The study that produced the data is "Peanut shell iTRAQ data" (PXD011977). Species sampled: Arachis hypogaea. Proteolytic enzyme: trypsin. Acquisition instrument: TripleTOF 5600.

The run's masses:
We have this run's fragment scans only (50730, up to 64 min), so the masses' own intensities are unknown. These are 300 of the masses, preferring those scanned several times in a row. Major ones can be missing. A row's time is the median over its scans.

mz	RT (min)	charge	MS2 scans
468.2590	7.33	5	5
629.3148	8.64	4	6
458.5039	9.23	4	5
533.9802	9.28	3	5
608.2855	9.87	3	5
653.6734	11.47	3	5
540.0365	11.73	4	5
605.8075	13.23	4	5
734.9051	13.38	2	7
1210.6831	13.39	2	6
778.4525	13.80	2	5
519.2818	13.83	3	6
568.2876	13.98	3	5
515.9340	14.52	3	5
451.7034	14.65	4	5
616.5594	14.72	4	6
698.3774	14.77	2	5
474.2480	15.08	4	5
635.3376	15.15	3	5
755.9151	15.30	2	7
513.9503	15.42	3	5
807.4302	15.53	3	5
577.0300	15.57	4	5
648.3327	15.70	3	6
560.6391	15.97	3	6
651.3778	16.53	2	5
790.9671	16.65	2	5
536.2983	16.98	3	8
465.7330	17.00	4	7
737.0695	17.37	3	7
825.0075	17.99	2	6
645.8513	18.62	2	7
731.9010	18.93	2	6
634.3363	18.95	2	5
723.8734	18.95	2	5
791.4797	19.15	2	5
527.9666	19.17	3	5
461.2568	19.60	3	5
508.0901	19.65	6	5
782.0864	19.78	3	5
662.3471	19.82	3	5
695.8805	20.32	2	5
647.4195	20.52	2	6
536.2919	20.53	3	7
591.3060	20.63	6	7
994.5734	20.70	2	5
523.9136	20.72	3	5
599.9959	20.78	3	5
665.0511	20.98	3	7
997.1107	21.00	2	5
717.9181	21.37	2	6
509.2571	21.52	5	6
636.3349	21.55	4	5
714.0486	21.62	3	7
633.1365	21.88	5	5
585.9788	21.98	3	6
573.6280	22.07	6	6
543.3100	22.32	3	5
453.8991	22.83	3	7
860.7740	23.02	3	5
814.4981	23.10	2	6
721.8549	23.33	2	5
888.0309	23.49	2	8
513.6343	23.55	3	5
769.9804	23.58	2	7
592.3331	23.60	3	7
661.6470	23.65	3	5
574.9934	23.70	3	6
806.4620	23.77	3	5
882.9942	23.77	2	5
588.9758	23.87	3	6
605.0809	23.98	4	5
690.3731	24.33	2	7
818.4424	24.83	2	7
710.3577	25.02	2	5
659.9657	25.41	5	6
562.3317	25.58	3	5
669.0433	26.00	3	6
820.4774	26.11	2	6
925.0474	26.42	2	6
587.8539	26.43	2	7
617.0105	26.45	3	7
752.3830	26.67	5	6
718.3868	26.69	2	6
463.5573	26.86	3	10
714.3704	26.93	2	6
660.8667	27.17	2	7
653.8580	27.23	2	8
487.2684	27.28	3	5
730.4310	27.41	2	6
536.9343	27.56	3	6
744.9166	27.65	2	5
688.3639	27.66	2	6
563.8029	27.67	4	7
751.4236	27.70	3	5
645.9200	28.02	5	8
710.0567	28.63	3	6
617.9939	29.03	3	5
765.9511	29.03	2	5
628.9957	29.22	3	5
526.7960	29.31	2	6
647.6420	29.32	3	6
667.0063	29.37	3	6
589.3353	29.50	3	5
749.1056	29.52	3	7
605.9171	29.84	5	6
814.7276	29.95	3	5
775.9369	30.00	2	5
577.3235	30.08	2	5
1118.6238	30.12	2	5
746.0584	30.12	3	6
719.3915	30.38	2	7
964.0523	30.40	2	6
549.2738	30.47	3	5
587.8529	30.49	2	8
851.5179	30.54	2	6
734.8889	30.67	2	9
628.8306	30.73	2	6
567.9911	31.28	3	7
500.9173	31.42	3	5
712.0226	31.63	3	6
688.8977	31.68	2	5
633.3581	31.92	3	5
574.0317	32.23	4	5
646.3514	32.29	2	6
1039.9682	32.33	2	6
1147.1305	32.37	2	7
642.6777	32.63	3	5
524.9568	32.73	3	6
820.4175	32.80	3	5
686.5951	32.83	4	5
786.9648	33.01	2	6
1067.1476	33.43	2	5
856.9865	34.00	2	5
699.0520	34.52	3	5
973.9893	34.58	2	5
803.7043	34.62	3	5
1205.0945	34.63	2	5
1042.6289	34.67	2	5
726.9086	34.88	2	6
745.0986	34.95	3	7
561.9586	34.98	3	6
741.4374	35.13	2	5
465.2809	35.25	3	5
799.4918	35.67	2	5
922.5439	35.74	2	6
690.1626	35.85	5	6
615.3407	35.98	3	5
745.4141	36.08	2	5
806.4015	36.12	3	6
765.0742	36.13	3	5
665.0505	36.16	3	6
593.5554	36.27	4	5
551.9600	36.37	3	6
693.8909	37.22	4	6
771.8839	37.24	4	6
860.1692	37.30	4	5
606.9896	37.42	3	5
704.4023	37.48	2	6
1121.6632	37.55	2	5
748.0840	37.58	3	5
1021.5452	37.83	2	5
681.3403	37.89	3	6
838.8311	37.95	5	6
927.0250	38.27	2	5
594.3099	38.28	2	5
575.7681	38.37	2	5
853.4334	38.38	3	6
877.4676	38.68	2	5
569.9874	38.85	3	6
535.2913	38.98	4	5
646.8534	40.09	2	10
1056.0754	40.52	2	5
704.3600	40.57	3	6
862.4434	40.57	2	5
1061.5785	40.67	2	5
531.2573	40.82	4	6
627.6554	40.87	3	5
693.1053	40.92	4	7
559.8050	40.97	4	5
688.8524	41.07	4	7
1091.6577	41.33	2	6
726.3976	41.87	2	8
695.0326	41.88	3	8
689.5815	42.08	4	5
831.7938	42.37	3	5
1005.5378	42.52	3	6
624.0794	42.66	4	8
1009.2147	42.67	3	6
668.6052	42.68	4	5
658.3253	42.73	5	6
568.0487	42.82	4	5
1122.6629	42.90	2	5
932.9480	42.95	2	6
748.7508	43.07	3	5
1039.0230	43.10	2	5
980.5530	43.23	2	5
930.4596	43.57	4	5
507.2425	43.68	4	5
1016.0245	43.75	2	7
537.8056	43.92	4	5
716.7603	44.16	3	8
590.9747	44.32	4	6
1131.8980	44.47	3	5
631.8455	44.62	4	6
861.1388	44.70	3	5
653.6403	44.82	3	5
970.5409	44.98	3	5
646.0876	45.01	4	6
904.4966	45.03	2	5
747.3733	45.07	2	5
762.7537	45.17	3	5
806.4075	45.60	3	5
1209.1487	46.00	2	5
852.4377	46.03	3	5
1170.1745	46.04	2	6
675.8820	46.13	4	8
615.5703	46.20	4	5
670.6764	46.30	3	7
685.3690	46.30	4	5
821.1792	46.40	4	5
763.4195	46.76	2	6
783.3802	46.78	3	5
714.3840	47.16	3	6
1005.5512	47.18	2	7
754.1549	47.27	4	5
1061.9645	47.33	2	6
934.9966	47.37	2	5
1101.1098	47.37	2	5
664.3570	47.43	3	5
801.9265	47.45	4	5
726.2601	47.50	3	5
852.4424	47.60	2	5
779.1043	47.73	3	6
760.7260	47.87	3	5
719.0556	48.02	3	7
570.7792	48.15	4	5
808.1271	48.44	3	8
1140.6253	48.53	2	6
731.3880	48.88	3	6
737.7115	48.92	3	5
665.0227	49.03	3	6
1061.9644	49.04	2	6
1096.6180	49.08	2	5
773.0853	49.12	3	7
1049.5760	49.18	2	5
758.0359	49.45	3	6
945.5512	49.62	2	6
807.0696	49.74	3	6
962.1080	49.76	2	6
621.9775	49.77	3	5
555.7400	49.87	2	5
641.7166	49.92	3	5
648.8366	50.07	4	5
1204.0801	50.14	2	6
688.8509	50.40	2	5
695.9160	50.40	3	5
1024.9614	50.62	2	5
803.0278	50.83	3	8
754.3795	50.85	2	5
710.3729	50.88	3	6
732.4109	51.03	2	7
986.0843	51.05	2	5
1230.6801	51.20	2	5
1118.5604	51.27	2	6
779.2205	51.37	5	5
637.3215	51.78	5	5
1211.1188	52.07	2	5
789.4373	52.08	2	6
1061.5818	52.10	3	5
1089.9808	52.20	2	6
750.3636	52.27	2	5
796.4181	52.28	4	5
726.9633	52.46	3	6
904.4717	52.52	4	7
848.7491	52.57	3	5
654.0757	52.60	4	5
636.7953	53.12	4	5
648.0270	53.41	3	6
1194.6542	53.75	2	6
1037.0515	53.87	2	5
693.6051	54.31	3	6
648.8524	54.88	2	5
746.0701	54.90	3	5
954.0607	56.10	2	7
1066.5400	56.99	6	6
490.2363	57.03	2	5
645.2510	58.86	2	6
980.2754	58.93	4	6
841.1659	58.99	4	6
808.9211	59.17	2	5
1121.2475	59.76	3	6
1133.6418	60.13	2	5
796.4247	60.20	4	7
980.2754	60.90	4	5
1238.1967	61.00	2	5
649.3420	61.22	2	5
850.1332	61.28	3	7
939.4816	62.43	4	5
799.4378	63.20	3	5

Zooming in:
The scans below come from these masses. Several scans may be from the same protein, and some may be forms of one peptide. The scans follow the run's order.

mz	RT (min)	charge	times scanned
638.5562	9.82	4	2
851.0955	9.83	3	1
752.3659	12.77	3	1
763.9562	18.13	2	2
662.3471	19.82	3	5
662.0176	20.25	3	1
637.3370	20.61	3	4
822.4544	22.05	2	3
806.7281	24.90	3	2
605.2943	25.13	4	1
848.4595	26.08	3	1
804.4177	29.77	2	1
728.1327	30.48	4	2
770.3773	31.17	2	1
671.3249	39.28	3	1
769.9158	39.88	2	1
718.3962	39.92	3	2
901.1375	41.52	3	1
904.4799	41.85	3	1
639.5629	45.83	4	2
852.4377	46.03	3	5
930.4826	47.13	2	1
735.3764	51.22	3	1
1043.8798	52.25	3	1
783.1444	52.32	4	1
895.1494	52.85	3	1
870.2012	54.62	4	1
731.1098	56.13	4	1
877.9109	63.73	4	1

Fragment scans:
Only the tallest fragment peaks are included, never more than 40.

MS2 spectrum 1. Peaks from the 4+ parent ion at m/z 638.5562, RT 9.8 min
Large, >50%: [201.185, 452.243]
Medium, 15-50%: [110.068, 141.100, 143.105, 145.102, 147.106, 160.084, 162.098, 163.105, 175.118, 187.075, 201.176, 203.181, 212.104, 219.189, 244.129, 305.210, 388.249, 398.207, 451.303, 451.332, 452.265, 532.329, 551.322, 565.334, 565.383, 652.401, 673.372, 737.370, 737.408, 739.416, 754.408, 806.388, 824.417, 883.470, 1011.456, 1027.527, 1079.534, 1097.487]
Peak labels:
y(3) +SNK[+304.2054]: 652.401
y(4) +S: 739.416
y(6) +GS: 883.470
y(8) +GS: 1027.527
b(1) +[+304.2054]-M[+15.9949]: 452.243
b(2) +V: 551.322
b(4) +GE: 737.370
b(5) +S: 824.417
b(8) +ADS: 1097.487
b(4)-64: 673.372
b(5)-18: 806.388
cleaved tag: 305.210
Interpretation: [+304.2054]-M[+15.9949]VGESADSVGATVGSGSSSNK[+304.2054] (0.90)

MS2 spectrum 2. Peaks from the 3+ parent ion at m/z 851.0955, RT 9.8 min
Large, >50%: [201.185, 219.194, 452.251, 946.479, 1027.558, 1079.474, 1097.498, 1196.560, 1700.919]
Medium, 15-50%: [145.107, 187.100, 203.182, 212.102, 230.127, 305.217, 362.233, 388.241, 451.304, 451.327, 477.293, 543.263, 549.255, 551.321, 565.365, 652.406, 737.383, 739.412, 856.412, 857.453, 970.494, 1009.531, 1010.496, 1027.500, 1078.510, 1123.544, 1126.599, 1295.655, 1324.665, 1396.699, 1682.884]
The same neutral mass as scan 1, in a different charge state and at about the same time. Recurring here: that scan's b(1), b(2), b(4), b(8), y(3) and y(4).
Peak labels:
y(1) +K[+304.2054]: 451.327
y(2) +N: 565.365
y(3) +S: 652.406
y(4) +S: 739.412
y(7) +SGS: 970.494
y(8) +G: 1027.558
y(9) +V: 1126.599
b(1) +[+304.2054]-M[+15.9949]: 452.251
b(2) +V: 551.321
b(4) +GE: 737.383
b(7) +SAD: 1010.496
b(8) +S: 1097.498
b(9) +V: 1196.560
b(11) +GA: 1324.665
y(8)-18: 1009.531
b(7)-64: 946.479
Interpretation: [+304.2054]-M[+15.9949]VGESADSVGATVGSGSSSNK[+304.2054] (0.99)

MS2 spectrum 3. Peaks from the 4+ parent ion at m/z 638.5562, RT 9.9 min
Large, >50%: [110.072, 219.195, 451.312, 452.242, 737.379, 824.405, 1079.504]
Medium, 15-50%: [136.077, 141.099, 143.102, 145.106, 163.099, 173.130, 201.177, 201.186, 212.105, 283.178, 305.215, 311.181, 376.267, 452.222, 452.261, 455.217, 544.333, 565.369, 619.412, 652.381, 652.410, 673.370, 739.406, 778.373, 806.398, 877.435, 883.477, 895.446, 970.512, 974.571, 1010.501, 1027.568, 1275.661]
Same precursor as scan 1 and at about the same time. The peaks in common include that scan's b(1), b(4), b(5) and y(6).
Peak labels:
y(1) +K[+304.2054]: 451.312
y(2) +N: 565.369
y(3) +S: 652.381
y(6) +GSS: 883.477
y(7) +S: 970.512
b(1) +[+304.2054]-M[+15.9949]: 452.242
b(4) +VGE: 737.379
b(5) +S: 824.405
b(6) +A: 895.446
y(8)-17: 1010.501
b(5)-18: 806.398
b(6)-18: 877.435
b(8)-18: 1079.504
Interpretation: [+304.2054]-M[+15.9949]VGESADSVGATVGSGSSSNK[+304.2054] (0.90)

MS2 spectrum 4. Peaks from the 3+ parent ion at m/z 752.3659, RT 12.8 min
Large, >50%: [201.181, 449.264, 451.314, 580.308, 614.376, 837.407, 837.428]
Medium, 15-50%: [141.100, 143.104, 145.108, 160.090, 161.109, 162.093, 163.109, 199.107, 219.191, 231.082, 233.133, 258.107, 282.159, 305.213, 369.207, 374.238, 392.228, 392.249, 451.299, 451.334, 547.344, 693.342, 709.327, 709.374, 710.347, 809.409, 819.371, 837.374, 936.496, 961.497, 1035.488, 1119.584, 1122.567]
Peak labels:
y(1) +K[+304.2054]: 451.314
y(2) +Y: 614.376
y(5) +TDM: 961.497
y(7) +SA: 1119.584
b(1) +[+304.2054]-S: 392.249
b(2) +G: 449.264
b(3) +M: 580.308
b(5) +EQ: 837.407
b(7) +PT: 1035.488
a(5): 809.409
cleaved tag: 305.213
Interpretation: [+304.2054]-SGMEQPTTSATDMYK[+304.2054] (0.99)

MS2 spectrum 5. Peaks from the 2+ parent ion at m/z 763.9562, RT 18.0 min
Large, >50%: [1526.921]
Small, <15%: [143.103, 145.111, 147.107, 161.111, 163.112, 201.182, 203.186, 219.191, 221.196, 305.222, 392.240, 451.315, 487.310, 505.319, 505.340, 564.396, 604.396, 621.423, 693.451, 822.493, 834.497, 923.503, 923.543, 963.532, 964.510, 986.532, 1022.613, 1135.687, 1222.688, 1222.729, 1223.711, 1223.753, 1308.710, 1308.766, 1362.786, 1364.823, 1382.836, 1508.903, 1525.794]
Peak labels:
y(1) +K[+304.2054]: 451.315
y(2) +L: 564.396
y(3) +E: 693.451
y(4) +E: 822.493
y(5) +T: 923.543
y(6) +V: 1022.613
y(7) +L: 1135.687
b(1) +[+304.2054]-S: 392.240
b(2) +L: 505.319
b(3) +V: 604.396
b(5) +TE: 834.497
b(6) +E: 963.532
b(2)-18: 487.310
p: 1526.921
Interpretation: [+304.2054]-SLVTEELK[+304.2054] (0.80); or [+304.2054]-SLVTEEIK[+304.2054] (0.20)
The I/L forms fit the peaks equally well.

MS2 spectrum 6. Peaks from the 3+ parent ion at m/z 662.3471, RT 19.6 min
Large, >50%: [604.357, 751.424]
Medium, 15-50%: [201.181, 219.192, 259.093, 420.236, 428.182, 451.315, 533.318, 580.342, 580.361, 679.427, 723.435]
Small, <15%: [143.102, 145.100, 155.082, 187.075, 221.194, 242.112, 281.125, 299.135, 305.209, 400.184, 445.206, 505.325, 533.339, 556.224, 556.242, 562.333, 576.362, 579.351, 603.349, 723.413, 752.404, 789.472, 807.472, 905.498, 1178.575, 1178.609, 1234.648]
Peak labels:
y(1) +K[+304.2054]: 451.315
y(2) +E: 580.361
y(3) +V: 679.427
y(9): 1234.648
b(1) +[+304.2054]-D: 420.236
b(2) +L: 533.318
b(3) +A: 604.357
b(4) +F: 751.424
b(6) +PG: 905.498
y(4)-18: 789.472
a(2): 505.325
a(3): 576.362
int PG: 155.082
int PGS: 242.112
int PGSG: 299.135
cleaved tag: 305.209
Interpretation: [+304.2054]-DLAFPGSGEQVEK[+304.2054] (0.99)

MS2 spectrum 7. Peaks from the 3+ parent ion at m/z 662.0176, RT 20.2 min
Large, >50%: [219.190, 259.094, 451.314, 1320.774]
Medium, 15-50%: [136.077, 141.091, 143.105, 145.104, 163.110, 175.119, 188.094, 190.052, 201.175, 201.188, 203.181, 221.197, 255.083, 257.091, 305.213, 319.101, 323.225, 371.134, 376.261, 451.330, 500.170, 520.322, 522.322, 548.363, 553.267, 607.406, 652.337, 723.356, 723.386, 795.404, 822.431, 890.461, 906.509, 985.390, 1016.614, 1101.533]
Peak labels:
y(1) +R: 175.119
y(4) +HPI: 522.322
y(7) +GSE: 795.404
b(6): 906.509
cleaved tag: 305.213
Interpretation: [+304.2054]-TVMVGNVALGSEHPIR (0.90)

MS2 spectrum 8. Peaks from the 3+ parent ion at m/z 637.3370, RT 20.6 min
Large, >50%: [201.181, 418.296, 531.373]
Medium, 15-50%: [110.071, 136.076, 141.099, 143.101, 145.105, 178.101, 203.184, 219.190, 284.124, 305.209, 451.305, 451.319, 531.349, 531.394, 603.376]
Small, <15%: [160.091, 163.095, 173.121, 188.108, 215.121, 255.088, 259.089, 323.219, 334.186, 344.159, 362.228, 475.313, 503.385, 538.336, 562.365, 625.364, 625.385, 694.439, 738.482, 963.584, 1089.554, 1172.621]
Peak labels:
y(1) +K[+304.2054]: 451.319
b(1) +[+304.2054]-L: 418.296
b(2) +I: 531.373
b(3) +Y: 694.439
a(2): 503.385
imm Y: 136.076
Interpretation: [+304.2054]-LIYTEEDYQK[+304.2054] (0.90)

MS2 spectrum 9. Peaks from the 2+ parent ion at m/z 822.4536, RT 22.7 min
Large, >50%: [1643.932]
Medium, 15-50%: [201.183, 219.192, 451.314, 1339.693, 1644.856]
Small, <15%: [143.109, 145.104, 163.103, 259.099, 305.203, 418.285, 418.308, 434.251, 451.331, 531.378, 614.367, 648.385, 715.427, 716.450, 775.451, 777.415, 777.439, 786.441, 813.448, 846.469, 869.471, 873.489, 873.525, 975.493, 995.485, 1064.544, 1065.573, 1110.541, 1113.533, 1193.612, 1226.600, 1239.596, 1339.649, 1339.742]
Peak labels:
y(1) +K[+304.2054]: 451.314
y(5): 869.471
y(7) +ED: 1113.533
y(8) +L: 1226.600
b(2) +[+304.2054]-LL: 531.378
b(4) +ED: 775.451
b(7) +SMA: 1064.544
b(8) +E: 1193.612
b(6)-18: 975.493
p-18^2+: 813.448
Interpretation: [+304.2054]-LLEDSMAEK[+304.2054] (0.99)

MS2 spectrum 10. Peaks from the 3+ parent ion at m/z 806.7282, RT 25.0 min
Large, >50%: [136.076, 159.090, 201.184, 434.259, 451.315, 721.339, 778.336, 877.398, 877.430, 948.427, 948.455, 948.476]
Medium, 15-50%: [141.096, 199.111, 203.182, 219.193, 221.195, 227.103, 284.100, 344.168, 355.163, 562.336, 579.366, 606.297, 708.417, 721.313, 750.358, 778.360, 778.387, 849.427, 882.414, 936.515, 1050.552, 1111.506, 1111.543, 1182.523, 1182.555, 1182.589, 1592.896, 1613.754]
Peak labels:
y(1) +K[+304.2054]: 451.315
y(2) +Q: 579.366
y(3) +E: 708.417
y(5) +MP: 936.515
y(6) +N: 1050.552
y(12)^2+: 849.427
b(1) +[+304.2054]-E: 434.259
b(3) +GD: 606.297
b(4) +N[+0.9840]: 721.339
b(5) +G: 778.360
b(6) +V: 877.430
b(7) +A: 948.455
b(8) +Y: 1111.506
b(9) +A: 1182.555
a(5): 750.358
int PE: 227.103
int PEQ: 355.163
imm Y: 136.076
imm W: 159.090
Interpretation: [+304.2054]-EGDN[+0.9840]GVAYAWNMPEQK[+304.2054] (0.99)

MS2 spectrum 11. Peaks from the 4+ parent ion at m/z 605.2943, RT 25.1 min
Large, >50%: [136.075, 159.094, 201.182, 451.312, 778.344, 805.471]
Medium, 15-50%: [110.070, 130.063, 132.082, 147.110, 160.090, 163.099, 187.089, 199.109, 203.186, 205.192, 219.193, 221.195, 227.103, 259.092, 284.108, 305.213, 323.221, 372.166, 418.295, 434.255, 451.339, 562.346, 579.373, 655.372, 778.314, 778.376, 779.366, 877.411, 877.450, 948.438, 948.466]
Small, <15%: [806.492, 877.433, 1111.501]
Same neutral mass as scan 10, at another charge and at about the same time. Recurring here: scan 10's b(1), b(5), b(6), b(7), b(8), y(1) and y(2).
Peak labels:
y(1) +K[+304.2054]: 451.312
y(2) +Q: 579.373
y(4) +PE: 805.471
b(1) +[+304.2054]-E: 434.255
b(5): 778.344
b(6) +V: 877.411
b(7) +A: 948.466
b(8) +Y: 1111.501
y(2)-17: 562.346
int PE: 227.103
int AWN: 372.166
imm Y: 136.075
imm W: 159.094
Interpretation: [+304.2054]-EGDN[+0.9840]GVAYAWNMPEQK[+304.2054] (0.95)

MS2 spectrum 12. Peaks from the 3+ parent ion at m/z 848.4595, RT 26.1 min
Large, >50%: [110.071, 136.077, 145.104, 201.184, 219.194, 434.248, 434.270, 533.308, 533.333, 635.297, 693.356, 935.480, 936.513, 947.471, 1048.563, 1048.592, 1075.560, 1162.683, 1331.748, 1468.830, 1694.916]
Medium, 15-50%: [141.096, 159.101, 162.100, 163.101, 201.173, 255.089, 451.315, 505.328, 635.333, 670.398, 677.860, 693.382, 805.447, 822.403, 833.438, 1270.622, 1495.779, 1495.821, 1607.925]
Peak labels:
y(6): 693.356
y(7) +E: 822.403
y(8) +L: 935.480
y(9) +L: 1048.592
y(12) +GLL: 1331.748
y(13) +H: 1468.830
b(1) +[+304.2054]-E: 434.248
b(2) +V: 533.333
b(4) +HY: 833.438
b(5) +N: 947.471
b(6) +Q: 1075.560
b(10): 1495.779
a(2): 505.328
a(4): 805.447
imm H: 110.071
imm Y: 136.077
Interpretation: [+304.2054]-EVHYNQHGLLLLEGQGIYR (0.99)

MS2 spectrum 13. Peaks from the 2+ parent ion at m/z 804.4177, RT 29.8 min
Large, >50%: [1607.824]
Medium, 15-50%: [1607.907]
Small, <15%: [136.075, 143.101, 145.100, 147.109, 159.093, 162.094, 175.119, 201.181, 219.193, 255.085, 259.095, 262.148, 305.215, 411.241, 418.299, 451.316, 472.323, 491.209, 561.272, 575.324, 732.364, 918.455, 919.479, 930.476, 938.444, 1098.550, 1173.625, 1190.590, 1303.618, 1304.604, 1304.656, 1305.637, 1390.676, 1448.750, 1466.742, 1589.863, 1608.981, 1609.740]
Peak labels:
y(1) +R: 175.119
y(3) +VH: 411.241
y(8): 930.476
b(1) +[+304.2054]-I: 418.299
cleaved tag: 305.215
Interpretation: [+304.2054]-IMEGSLFDVHR (0.75)

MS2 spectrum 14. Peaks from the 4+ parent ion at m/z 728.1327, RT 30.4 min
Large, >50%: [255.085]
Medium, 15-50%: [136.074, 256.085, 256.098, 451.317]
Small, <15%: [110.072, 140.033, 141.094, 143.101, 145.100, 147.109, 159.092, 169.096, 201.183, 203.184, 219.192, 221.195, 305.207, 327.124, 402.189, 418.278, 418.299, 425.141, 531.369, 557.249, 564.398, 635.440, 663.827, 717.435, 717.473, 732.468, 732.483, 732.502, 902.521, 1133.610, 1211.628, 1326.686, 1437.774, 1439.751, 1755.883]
Peak labels:
y(1) +K[+304.2054]: 451.317
y(2) +L: 564.398
y(3) +A: 635.440
y(4) +P: 732.483
b(1) +[+304.2054]-I: 418.299
b(3) +LW: 717.473
b(8): 1211.628
b(9) +D: 1326.686
b(10) +I: 1439.751
b(13) +STQ: 1755.883
int HGDD: 425.141
imm H: 110.072
imm Y: 136.074
imm W: 159.092
Interpretation: [+304.2054]-ILWANHGDDISTQYTGTPALK[+304.2054] (0.99)

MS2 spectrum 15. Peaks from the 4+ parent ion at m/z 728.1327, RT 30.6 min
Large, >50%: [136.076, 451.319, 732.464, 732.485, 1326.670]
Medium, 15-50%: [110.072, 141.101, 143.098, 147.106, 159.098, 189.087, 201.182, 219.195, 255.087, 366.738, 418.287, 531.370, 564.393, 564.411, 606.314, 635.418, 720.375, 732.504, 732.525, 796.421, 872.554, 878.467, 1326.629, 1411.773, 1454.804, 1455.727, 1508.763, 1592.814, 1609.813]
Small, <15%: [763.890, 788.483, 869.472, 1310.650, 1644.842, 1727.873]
The same precursor as scan 14 and at about the same time. The peaks in common include scan 14's b(9), y(1), y(2) and y(4).
Peak labels:
y(1) +K[+304.2054]: 451.319
y(2) +L: 564.411
y(4) +PA: 732.485
b(1) +[+304.2054]-I: 418.287
b(2) +L: 531.370
b(4) +WA: 788.483
b(8)^2+: 606.314
b(9) +D: 1326.670
b(10)^2+ +I: 720.375
b(11)^2+ +S: 763.890
b(13)^2+ +TQ: 878.467
y(6)-18: 872.554
b(11)-18: 1508.763
b(12)-18: 1609.813
int ST: 189.087
imm H: 110.072
imm Y: 136.076
Interpretation: [+304.2054]-ILWANHGDDISTQYTGTPALK[+304.2054] (0.90)

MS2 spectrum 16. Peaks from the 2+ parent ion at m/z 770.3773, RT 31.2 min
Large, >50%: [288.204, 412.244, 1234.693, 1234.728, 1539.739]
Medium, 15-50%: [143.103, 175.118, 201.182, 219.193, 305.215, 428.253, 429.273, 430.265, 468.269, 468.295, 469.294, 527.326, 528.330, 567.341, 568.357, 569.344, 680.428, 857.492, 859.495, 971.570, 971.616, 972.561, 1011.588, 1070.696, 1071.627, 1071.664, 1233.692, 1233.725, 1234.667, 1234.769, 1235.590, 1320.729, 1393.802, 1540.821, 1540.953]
Peak labels:
y(1) +R: 175.118
y(2) +L: 288.204
b(1) +[+304.2054]-Y: 468.269
cleaved tag: 305.215
Interpretation: [+304.2054]-YTYFEEDLR (0.90)

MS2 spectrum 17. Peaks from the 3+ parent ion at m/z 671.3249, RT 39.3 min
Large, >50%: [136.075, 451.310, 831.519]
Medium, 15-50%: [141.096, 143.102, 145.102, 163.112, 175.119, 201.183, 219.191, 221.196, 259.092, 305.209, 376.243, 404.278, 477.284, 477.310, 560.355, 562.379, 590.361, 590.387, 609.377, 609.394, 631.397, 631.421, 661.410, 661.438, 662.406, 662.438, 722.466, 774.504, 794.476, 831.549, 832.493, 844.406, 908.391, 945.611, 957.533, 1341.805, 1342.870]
Peak labels:
y(1) +R: 175.119
b(1) +[+304.2054]-A: 376.243
b(4) +LAA: 631.397
b(5) +Y: 794.476
b(6) +Y: 957.533
imm Y: 136.075
Interpretation: [+304.2054]-ALAAYYFGSEEAM[+15.9949]IR (0.90)

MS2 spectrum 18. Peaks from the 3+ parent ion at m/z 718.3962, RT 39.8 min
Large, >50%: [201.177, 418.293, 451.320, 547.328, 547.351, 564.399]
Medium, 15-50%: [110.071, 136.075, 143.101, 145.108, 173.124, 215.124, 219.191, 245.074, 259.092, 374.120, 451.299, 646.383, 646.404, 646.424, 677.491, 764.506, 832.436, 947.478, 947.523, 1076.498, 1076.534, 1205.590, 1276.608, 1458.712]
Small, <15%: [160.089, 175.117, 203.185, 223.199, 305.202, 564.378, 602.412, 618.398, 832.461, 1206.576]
Peak labels:
y(1) +K[+304.2054]: 451.320
y(2) +L: 564.399
y(3) +I: 677.491
y(4) +S: 764.506
b(1) +[+304.2054]-L: 418.293
b(2) +E: 547.328
b(3) +V: 646.404
b(5) +GE: 832.461
b(6) +D: 947.478
b(7) +E: 1076.534
b(8) +E: 1205.590
b(9) +A: 1276.608
b(11)-18: 1458.712
a(3): 618.398
Interpretation: [+304.2054]-LEVGEDEEALSILK[+304.2054] (0.99)

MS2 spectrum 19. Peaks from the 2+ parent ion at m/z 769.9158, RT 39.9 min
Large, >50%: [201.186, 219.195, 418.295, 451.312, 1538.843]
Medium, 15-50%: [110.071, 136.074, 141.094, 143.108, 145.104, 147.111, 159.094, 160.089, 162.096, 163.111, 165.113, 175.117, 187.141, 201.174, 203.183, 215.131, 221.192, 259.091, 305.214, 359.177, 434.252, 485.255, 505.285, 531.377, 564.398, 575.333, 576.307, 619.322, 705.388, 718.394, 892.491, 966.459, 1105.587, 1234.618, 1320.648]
Peak labels:
y(1) +R: 175.117
y(8): 892.491
y(11) +AAA: 1105.587
b(1) +[+304.2054]-E: 434.252
b(2) +A: 505.285
b(5) +AAA: 718.394
y(5)-18: 619.322
Interpretation: [+304.2054]-EAAAAALSEFVR (0.90)

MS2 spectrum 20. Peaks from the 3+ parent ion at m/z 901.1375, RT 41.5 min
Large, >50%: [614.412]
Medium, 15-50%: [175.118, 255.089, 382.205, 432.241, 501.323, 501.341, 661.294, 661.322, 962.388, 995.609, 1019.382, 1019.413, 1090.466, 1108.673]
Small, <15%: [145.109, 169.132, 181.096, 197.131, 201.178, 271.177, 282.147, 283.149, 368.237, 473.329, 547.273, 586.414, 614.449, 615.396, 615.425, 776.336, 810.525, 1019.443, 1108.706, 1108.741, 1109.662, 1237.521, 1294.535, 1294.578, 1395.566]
Peak labels:
y(1) +R: 175.118
y(3) +AW: 432.241
y(4) +D: 547.273
y(5) +N: 661.294
y(6) +D: 776.336
y(8) +GE: 962.388
y(9) +G: 1019.413
y(10) +A: 1090.466
y(11) +F: 1237.521
y(12) +G: 1294.535
y(13) +T: 1395.566
b(2) +[+304.2054]-PV: 501.341
b(3) +L: 614.412
b(5) +PV: 810.525
b(7) +GQ: 995.609
b(8) +L: 1108.706
a(3): 586.414
int PVGQ: 382.205
Interpretation: [+304.2054]-PVLPVGQLPTTGFAGGEDNDAWR (0.99)

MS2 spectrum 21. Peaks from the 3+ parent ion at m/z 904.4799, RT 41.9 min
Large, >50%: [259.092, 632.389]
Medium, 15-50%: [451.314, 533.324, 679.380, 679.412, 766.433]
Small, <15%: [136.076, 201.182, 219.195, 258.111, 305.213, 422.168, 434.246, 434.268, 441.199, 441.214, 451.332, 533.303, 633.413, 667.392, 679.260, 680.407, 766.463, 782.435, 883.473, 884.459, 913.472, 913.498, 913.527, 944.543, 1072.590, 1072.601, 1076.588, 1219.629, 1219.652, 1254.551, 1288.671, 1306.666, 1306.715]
Peak labels:
y(1) +K[+304.2054]: 451.314
y(3) +PM: 679.412
y(4) +S: 766.433
y(5) +F: 913.498
y(6) +Y: 1076.588
y(8) +TE: 1306.666
y(12)^2+: 884.459
b(2) +[+304.2054]-EV: 533.324
b(3) +V: 632.389
b(6) +PTN: 944.543
b(7) +Q: 1072.590
b(8) +F: 1219.652
b(9) +S: 1306.715
b(9)-18: 1288.671
imm Y: 136.076
cleaved tag: 305.213
Interpretation: [+304.2054]-EVVPTNQFSVTEYFSPMK[+304.2054] (0.99)

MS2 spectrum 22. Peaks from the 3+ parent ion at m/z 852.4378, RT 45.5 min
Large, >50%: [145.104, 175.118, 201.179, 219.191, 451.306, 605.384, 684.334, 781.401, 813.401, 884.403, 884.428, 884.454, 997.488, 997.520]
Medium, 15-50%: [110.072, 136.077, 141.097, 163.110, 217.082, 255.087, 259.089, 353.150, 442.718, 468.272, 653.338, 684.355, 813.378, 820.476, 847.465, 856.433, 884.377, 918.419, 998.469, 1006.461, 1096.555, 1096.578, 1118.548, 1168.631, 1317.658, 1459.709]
Peak labels:
y(1) +R: 175.118
y(5): 653.338
y(9): 1118.548
y(11) +AQ: 1317.658
y(13) +AA: 1459.709
b(1) +[+304.2054]-Y: 468.272
b(3) +TD: 684.355
b(4) +E: 813.401
b(5) +A: 884.428
b(6) +L: 997.520
b(7) +V: 1096.578
a(5): 856.433
imm H: 110.072
imm Y: 136.077
Interpretation: [+304.2054]-YTDEALVAAAQLSHQYISDR (0.99)

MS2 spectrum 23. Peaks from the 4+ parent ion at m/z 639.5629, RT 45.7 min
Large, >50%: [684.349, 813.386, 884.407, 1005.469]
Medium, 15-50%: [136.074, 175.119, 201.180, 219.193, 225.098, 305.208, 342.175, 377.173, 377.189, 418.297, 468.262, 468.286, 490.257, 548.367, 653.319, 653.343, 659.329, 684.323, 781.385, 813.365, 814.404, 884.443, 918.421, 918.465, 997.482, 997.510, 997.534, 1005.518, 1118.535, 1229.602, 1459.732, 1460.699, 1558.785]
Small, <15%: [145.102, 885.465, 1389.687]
Same neutral mass as scan 22, at another charge and at about the same time. Recurring here: scan 22's b(3), b(4), b(5), b(6), y(1) and y(13).
Peak labels:
y(1) +R: 175.119
y(3) +SD: 377.173
y(4) +I: 490.257
y(5) +Y: 653.319
y(6) +Q: 781.385
y(8) +SH: 1005.469
y(11)^2+ +AQL: 659.329
y(13) +AA: 1459.732
y(14) +V: 1558.785
b(3) +[+304.2054]-YTD: 684.349
b(4) +E: 813.386
b(5) +A: 884.443
b(6) +L: 997.510
y(10)-17: 1229.602
int SH: 225.098
int AAAQ: 342.175
imm Y: 136.074
Interpretation: [+304.2054]-YTDEALVAAAQLSHQYISDR (0.99)

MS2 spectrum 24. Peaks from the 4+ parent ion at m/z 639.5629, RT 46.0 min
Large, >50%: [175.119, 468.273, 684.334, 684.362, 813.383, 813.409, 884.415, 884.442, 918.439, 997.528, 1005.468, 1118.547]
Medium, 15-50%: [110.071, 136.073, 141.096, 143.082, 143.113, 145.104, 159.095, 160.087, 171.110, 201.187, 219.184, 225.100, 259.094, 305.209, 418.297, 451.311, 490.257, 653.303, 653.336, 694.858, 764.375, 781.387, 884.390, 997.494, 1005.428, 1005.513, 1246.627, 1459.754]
Same precursor as scan 23 and at about the same time. Shared peaks include that scan's b(4), b(5), b(6), y(1), y(4), y(6), y(8) and y(13).
Peak labels:
y(1) +R: 175.119
y(4) +ISD: 490.257
y(5) +Y: 653.336
y(6) +Q: 781.387
y(7) +H: 918.439
y(8) +S: 1005.468
y(9) +L: 1118.547
y(10) +Q: 1246.627
y(12)^2+ +AA: 694.858
y(13) +A: 1459.754
b(1) +[+304.2054]-Y: 468.273
b(3) +TD: 684.362
b(4) +E: 813.383
b(5) +A: 884.442
b(6) +L: 997.528
int AA: 143.082
int SH: 225.100
imm H: 110.071
imm Y: 136.073
Interpretation: [+304.2054]-YTDEALVAAAQLSHQYISDR (0.99)

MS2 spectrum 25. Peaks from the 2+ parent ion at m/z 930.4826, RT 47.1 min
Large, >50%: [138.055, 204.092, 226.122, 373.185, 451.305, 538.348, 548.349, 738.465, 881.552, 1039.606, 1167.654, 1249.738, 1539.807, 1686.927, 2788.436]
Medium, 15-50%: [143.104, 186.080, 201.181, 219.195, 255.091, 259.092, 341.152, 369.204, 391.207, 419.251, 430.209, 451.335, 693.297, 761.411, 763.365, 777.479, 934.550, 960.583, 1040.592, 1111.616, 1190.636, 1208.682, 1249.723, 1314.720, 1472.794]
Peak labels:
y(2) +SK[+304.2054]: 538.348
y(4) +SL: 738.465
y(7) +TAE: 1039.606
y(9) +GA: 1167.654
y(10) +F: 1314.720
y(12) +PQ: 1539.807
y(13) +F: 1686.927
b(5): 693.297
y(12)-18^2+: 761.411
int FPQ: 373.185
int PQFG: 430.209
Interpretation: [+42.0106]-MFPQFGATAESLSK[+304.2054] (0.99)

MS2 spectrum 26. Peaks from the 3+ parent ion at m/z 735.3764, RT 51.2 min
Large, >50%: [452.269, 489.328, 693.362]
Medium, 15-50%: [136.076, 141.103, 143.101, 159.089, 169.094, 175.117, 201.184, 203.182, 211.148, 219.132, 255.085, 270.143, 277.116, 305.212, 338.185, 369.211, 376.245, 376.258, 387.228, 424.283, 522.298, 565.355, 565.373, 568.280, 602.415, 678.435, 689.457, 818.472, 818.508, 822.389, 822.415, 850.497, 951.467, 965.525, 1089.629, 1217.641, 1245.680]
Peak labels:
y(1) +R: 175.117
y(2) +Y: 338.185
y(4) +AI: 522.298
y(6) +GN: 693.362
y(7) +E: 822.415
y(8) +E: 951.467
b(2) +[+304.2054]-FL: 565.373
b(8)-17: 1089.629
a(1): 424.283
imm Y: 136.076
cleaved tag: 305.212
Interpretation: [+304.2054]-FLLNGLGSFEEGNAIYR (0.90)

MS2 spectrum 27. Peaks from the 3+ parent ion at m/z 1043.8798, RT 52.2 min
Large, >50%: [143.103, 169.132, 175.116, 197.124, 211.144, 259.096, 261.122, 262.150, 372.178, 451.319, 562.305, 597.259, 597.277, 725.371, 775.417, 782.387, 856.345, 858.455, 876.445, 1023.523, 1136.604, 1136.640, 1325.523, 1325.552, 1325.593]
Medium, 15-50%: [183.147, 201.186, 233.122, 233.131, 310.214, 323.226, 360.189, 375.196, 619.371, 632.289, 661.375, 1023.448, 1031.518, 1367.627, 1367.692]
Peak labels:
y(1) +R: 175.116
y(2) +S: 262.150
y(5) +GYD: 597.259
y(8) +GSD: 856.345
y(13): 1325.552
b(3) +[+304.2054]-EGA: 562.305
b(4) +V: 661.375
b(5) +N: 775.417
b(7) +TF: 1023.523
b(8) +L: 1136.640
b(6)-18: 858.455
int PYV: 360.189
Interpretation: [+304.2054]-EGAVNTFLPVLPYVPVSADGSDGYDSR (0.90)

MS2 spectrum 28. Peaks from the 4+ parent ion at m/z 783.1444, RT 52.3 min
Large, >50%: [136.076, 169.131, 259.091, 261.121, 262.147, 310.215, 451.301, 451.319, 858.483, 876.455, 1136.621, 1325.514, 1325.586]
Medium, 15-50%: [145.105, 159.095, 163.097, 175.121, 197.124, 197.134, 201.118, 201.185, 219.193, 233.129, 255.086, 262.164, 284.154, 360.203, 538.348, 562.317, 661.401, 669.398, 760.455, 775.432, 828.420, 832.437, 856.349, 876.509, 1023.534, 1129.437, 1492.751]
Same neutral mass as scan 27, in a different charge state and at about the same time. The peaks in common include that scan's b(3), b(5), b(7), b(8), y(1), y(2) and y(8).
Peak labels:
y(1) +R: 175.121
y(2) +S: 262.147
y(8): 856.349
y(11) +SAD: 1129.437
y(13) +PV: 1325.586
b(3) +[+304.2054]-EGA: 562.317
b(5) +VN: 775.432
b(7) +TF: 1023.534
b(8) +L: 1136.621
b(6)-18: 858.483
int LPV: 310.215
int PVLPYV: 669.398
imm Y: 136.076
Interpretation: [+304.2054]-EGAVNTFLPVLPYVPVSADGSDGYDSR (0.90)

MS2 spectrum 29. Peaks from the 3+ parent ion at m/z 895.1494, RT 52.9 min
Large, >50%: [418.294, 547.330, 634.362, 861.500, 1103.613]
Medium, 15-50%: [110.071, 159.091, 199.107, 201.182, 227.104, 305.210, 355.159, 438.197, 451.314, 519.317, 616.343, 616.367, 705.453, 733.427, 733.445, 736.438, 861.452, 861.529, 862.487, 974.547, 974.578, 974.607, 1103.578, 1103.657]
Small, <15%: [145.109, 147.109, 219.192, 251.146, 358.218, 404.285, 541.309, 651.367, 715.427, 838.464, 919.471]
Peak labels:
y(8): 838.464
b(1) +[+304.2054]-I: 418.294
b(2) +E: 547.330
b(3) +S: 634.362
b(4) +V: 733.445
b(5) +Q: 861.500
b(6) +L: 974.578
b(7) +E: 1103.613
b(3)-18: 616.367
b(4)-18: 715.427
int HL: 251.146
int PEQ: 355.159
imm H: 110.071
imm W: 159.091
cleaved tag: 305.210
Interpretation: [+304.2054]-IESVQLEPEQTWTAVQHLSIA (0.90)

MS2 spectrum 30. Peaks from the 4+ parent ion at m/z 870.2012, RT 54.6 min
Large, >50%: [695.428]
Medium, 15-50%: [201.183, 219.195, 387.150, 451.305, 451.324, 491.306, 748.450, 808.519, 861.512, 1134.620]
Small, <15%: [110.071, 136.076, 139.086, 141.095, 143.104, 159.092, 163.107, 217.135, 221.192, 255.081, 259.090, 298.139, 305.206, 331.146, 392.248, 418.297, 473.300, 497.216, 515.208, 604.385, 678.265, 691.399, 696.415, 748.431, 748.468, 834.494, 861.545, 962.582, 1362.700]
Peak labels:
y(1) +K[+304.2054]: 451.324
y(3) +PF: 695.428
y(4) +I: 808.519
b(1) +[+304.2054]-S: 392.248
b(2) +V: 491.306
b(5) +LSG: 748.450
b(6) +I: 861.545
b(7) +T: 962.582
b(9) +N[+0.9840]G: 1134.620
b(2)-18: 473.300
int DPSS: 387.150
int PSSDQ: 515.208
imm Y: 136.076
imm W: 159.092
Interpretation: [+304.2054]-SVLSGITN[+0.9840]GIDVTEWDPSSDQYIPFK[+304.2054] (0.75); or [+304.2054]-SVLSGITNGIDVTEWDPSSDQYIPFK[+304.2054] with an M+1 precursor (0.05)
Either deamidation, or the instrument picked a heavier isotope.

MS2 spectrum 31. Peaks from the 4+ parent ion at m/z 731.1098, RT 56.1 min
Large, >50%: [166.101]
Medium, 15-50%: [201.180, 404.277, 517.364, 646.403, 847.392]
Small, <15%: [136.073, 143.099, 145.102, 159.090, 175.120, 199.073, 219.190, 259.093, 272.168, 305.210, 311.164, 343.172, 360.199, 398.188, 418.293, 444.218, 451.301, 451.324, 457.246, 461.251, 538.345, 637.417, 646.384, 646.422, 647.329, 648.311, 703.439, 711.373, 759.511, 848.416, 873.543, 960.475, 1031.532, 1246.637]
Peak labels:
y(1) +R: 175.120
y(3) +GQ: 360.199
y(4) +T: 461.251
y(5) +W: 647.329
y(7) +AE: 847.392
y(8) +L: 960.475
y(9) +A: 1031.532
y(11) +QS: 1246.637
b(1) +[+304.2054]-V: 404.277
b(2) +I: 517.364
b(3) +E: 646.403
b(5) +LN: 873.543
y(3)-17: 343.172
y(4)-17: 444.218
imm W: 159.090
Interpretation: [+304.2054]-VIELNTEADGSEIQSALAEWTGQR (0.99)

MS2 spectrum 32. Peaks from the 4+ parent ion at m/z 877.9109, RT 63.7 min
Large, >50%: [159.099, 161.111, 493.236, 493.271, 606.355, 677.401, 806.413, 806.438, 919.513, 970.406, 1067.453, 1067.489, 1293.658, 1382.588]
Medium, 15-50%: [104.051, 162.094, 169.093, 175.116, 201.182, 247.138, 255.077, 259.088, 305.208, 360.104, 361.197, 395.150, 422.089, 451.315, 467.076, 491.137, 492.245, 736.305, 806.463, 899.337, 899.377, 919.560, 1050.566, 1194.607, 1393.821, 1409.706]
Peak labels:
y(1) +R: 175.116
y(3) +WM: 492.245
y(5) +ED: 736.305
y(6) +Y: 899.377
y(7) +A: 970.406
y(8) +P: 1067.453
y(12): 1382.588
b(2) +[+304.2054]-MG: 493.271
b(3) +I: 606.355
b(4) +A: 677.401
b(5) +E: 806.438
b(6) +L: 919.513
b(7) +M: 1050.566
int EDD: 360.104
imm M: 104.051
Interpretation: [+304.2054]-MGIAELMEDDVQFVMLGSGNPAYEDWMR (0.90)

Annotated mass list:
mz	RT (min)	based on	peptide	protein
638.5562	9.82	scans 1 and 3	[+304.2054]-M[+15.9949]VGESADSVGATVGSGSSSNK[+304.2054]	UVR domain-containing protein (A0A444ZYU1)
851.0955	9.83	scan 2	[+304.2054]-M[+15.9949]VGESADSVGATVGSGSSSNK[+304.2054]	UVR domain-containing protein (A0A444ZYU1)
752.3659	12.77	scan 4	[+304.2054]-SGMEQPTTSATDMYK[+304.2054]	Uridine kinase (A0A445ANC7)
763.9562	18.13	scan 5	[+304.2054]-SLVTEELK[+304.2054] (I or L uncertain)	UVR domain-containing protein (A0A444ZYU1)
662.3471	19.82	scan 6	[+304.2054]-DLAFPGSGEQVEK[+304.2054]	Allergen Ara h 1, clone P17 (P43237)
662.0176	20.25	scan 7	[+304.2054]-TVMVGNVALGSEHPIR	4-hydroxy-3-methylbut-2-en-1-yl diphosphate synthase (ferredoxin), chloroplastic (A0A445AAB1)
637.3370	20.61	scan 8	[+304.2054]-LIYTEEDYQK[+304.2054]	4-hydroxy-3-methylbut-2-en-1-yl diphosphate synthase (ferredoxin), chloroplastic (A0A445AAB1)
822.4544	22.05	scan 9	[+304.2054]-LLEDSMAEK[+304.2054]	UVR domain-containing protein (A0A444ZYU1)
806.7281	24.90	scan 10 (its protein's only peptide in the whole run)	[+304.2054]-EGDN[+0.9840]GVAYAWNMPEQK[+304.2054]	Phospholipase A-2-activating protein (A0A445A8S8) (rests on one peptide)
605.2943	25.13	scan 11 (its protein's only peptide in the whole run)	[+304.2054]-EGDN[+0.9840]GVAYAWNMPEQK[+304.2054]	Phospholipase A-2-activating protein (A0A445A8S8) (rests on one peptide)
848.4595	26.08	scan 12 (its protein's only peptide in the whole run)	[+304.2054]-EVHYNQHGLLLLEGQGIYR	Cupin type-2 domain-containing protein (A0A445ARW1) (rests on one peptide)
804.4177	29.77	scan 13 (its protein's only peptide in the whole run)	[+304.2054]-IMEGSLFDVHR (uncertain)	RanBD1 domain-containing protein (A0A444Z939), if the peptide is right (rests on one peptide)
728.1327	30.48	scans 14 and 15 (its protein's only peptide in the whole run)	[+304.2054]-ILWANHGDDISTQYTGTPALK[+304.2054]	SAC domain-containing protein (A0A444WUZ4) (rests on one peptide)
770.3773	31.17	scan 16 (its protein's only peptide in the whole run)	[+304.2054]-YTYFEEDLR	glutathione transferase (A0A445EB84) (rests on one peptide)
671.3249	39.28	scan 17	[+304.2054]-ALAAYYFGSEEAM[+15.9949]IR	UVR domain-containing protein (A0A444ZYU1)
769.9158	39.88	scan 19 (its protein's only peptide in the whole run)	[+304.2054]-EAAAAALSEFVR	Condensin complex subunit 1 C-terminal domain-containing protein (A0A444YNU7) (rests on one peptide)
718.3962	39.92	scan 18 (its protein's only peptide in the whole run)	[+304.2054]-LEVGEDEEALSILK[+304.2054]	Uncharacterized protein (A0A444ZT03) (rests on one peptide)
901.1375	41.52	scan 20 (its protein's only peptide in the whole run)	[+304.2054]-PVLPVGQLPTTGFAGGEDNDAWR	Glycosyltransferase (A0A444ZVQ8) (rests on one peptide)
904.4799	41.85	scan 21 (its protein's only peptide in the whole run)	[+304.2054]-EVVPTNQFSVTEYFSPMK[+304.2054]	Endoplasmic reticulum vesicle transporter C-terminal domain-containing protein (A0A445C2I0) (rests on one peptide)
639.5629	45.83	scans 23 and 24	[+304.2054]-YTDEALVAAAQLSHQYISDR	UVR domain-containing protein (A0A444ZYU1)
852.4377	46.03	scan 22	[+304.2054]-YTDEALVAAAQLSHQYISDR	UVR domain-containing protein (A0A444ZYU1)
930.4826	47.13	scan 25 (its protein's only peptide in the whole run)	[+42.0106]-MFPQFGATAESLSK[+304.2054]	AP-3 complex subunit beta (A0A444YCQ0) (rests on one peptide)
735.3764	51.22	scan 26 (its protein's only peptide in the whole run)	[+304.2054]-FLLNGLGSFEEGNAIYR	Uncharacterized protein (A0A445C2X6) (rests on one peptide)
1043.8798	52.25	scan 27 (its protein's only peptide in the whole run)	[+304.2054]-EGAVNTFLPVLPYVPVSADGSDGYDSR	K Homology domain-containing protein (A0A444X8C6) (rests on one peptide)
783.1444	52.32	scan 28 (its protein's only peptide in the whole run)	[+304.2054]-EGAVNTFLPVLPYVPVSADGSDGYDSR	K Homology domain-containing protein (A0A444X8C6) (rests on one peptide)
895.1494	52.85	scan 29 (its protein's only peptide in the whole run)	[+304.2054]-IESVQLEPEQTWTAVQHLSIA	glucose-6-phosphate 1-epimerase (A0A444WRX1) (rests on one peptide)
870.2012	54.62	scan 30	[+304.2054]-SVLSGITN[+0.9840]GIDVTEWDPSSDQYIPFK[+304.2054] (uncertain)	Starch synthase, chloroplastic/amyloplastic (A0A445BSC4)
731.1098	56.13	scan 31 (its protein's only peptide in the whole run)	[+304.2054]-VIELNTEADGSEIQSALAEWTGQR	Glutaredoxin (A0A445CUP0) (rests on one peptide)
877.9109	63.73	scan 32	[+304.2054]-MGIAELMEDDVQFVMLGSGNPAYEDWMR	Starch synthase, chloroplastic/amyloplastic (A0A445BSC4)

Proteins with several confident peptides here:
- Scans 1, 2, 3, 5, 9, 17, 22, 23 and 24: 5 peptides of UVR domain-containing protein (Ahy_B03g063911, A0A444ZYU1). These scans cover residues 88-108, 375-394, 572-586, 705-712 and 790-798 of its 839 residues.
- Scans 7 and 8: 2 peptides of 4-hydroxy-3-methylbut-2-en-1-yl diphosphate synthase (ferredoxin), chloroplastic (Ahy_B03g068506, A0A445AAB1). These scans cover residues 95-110 and 207-216 of its 746 residues.
- Scans 30 and 32: 2 peptides of Starch synthase, chloroplastic/amyloplastic (Ahy_A08g038001, A0A445BSC4). These scans cover residues 397-422 and 470-497 of its 850 residues.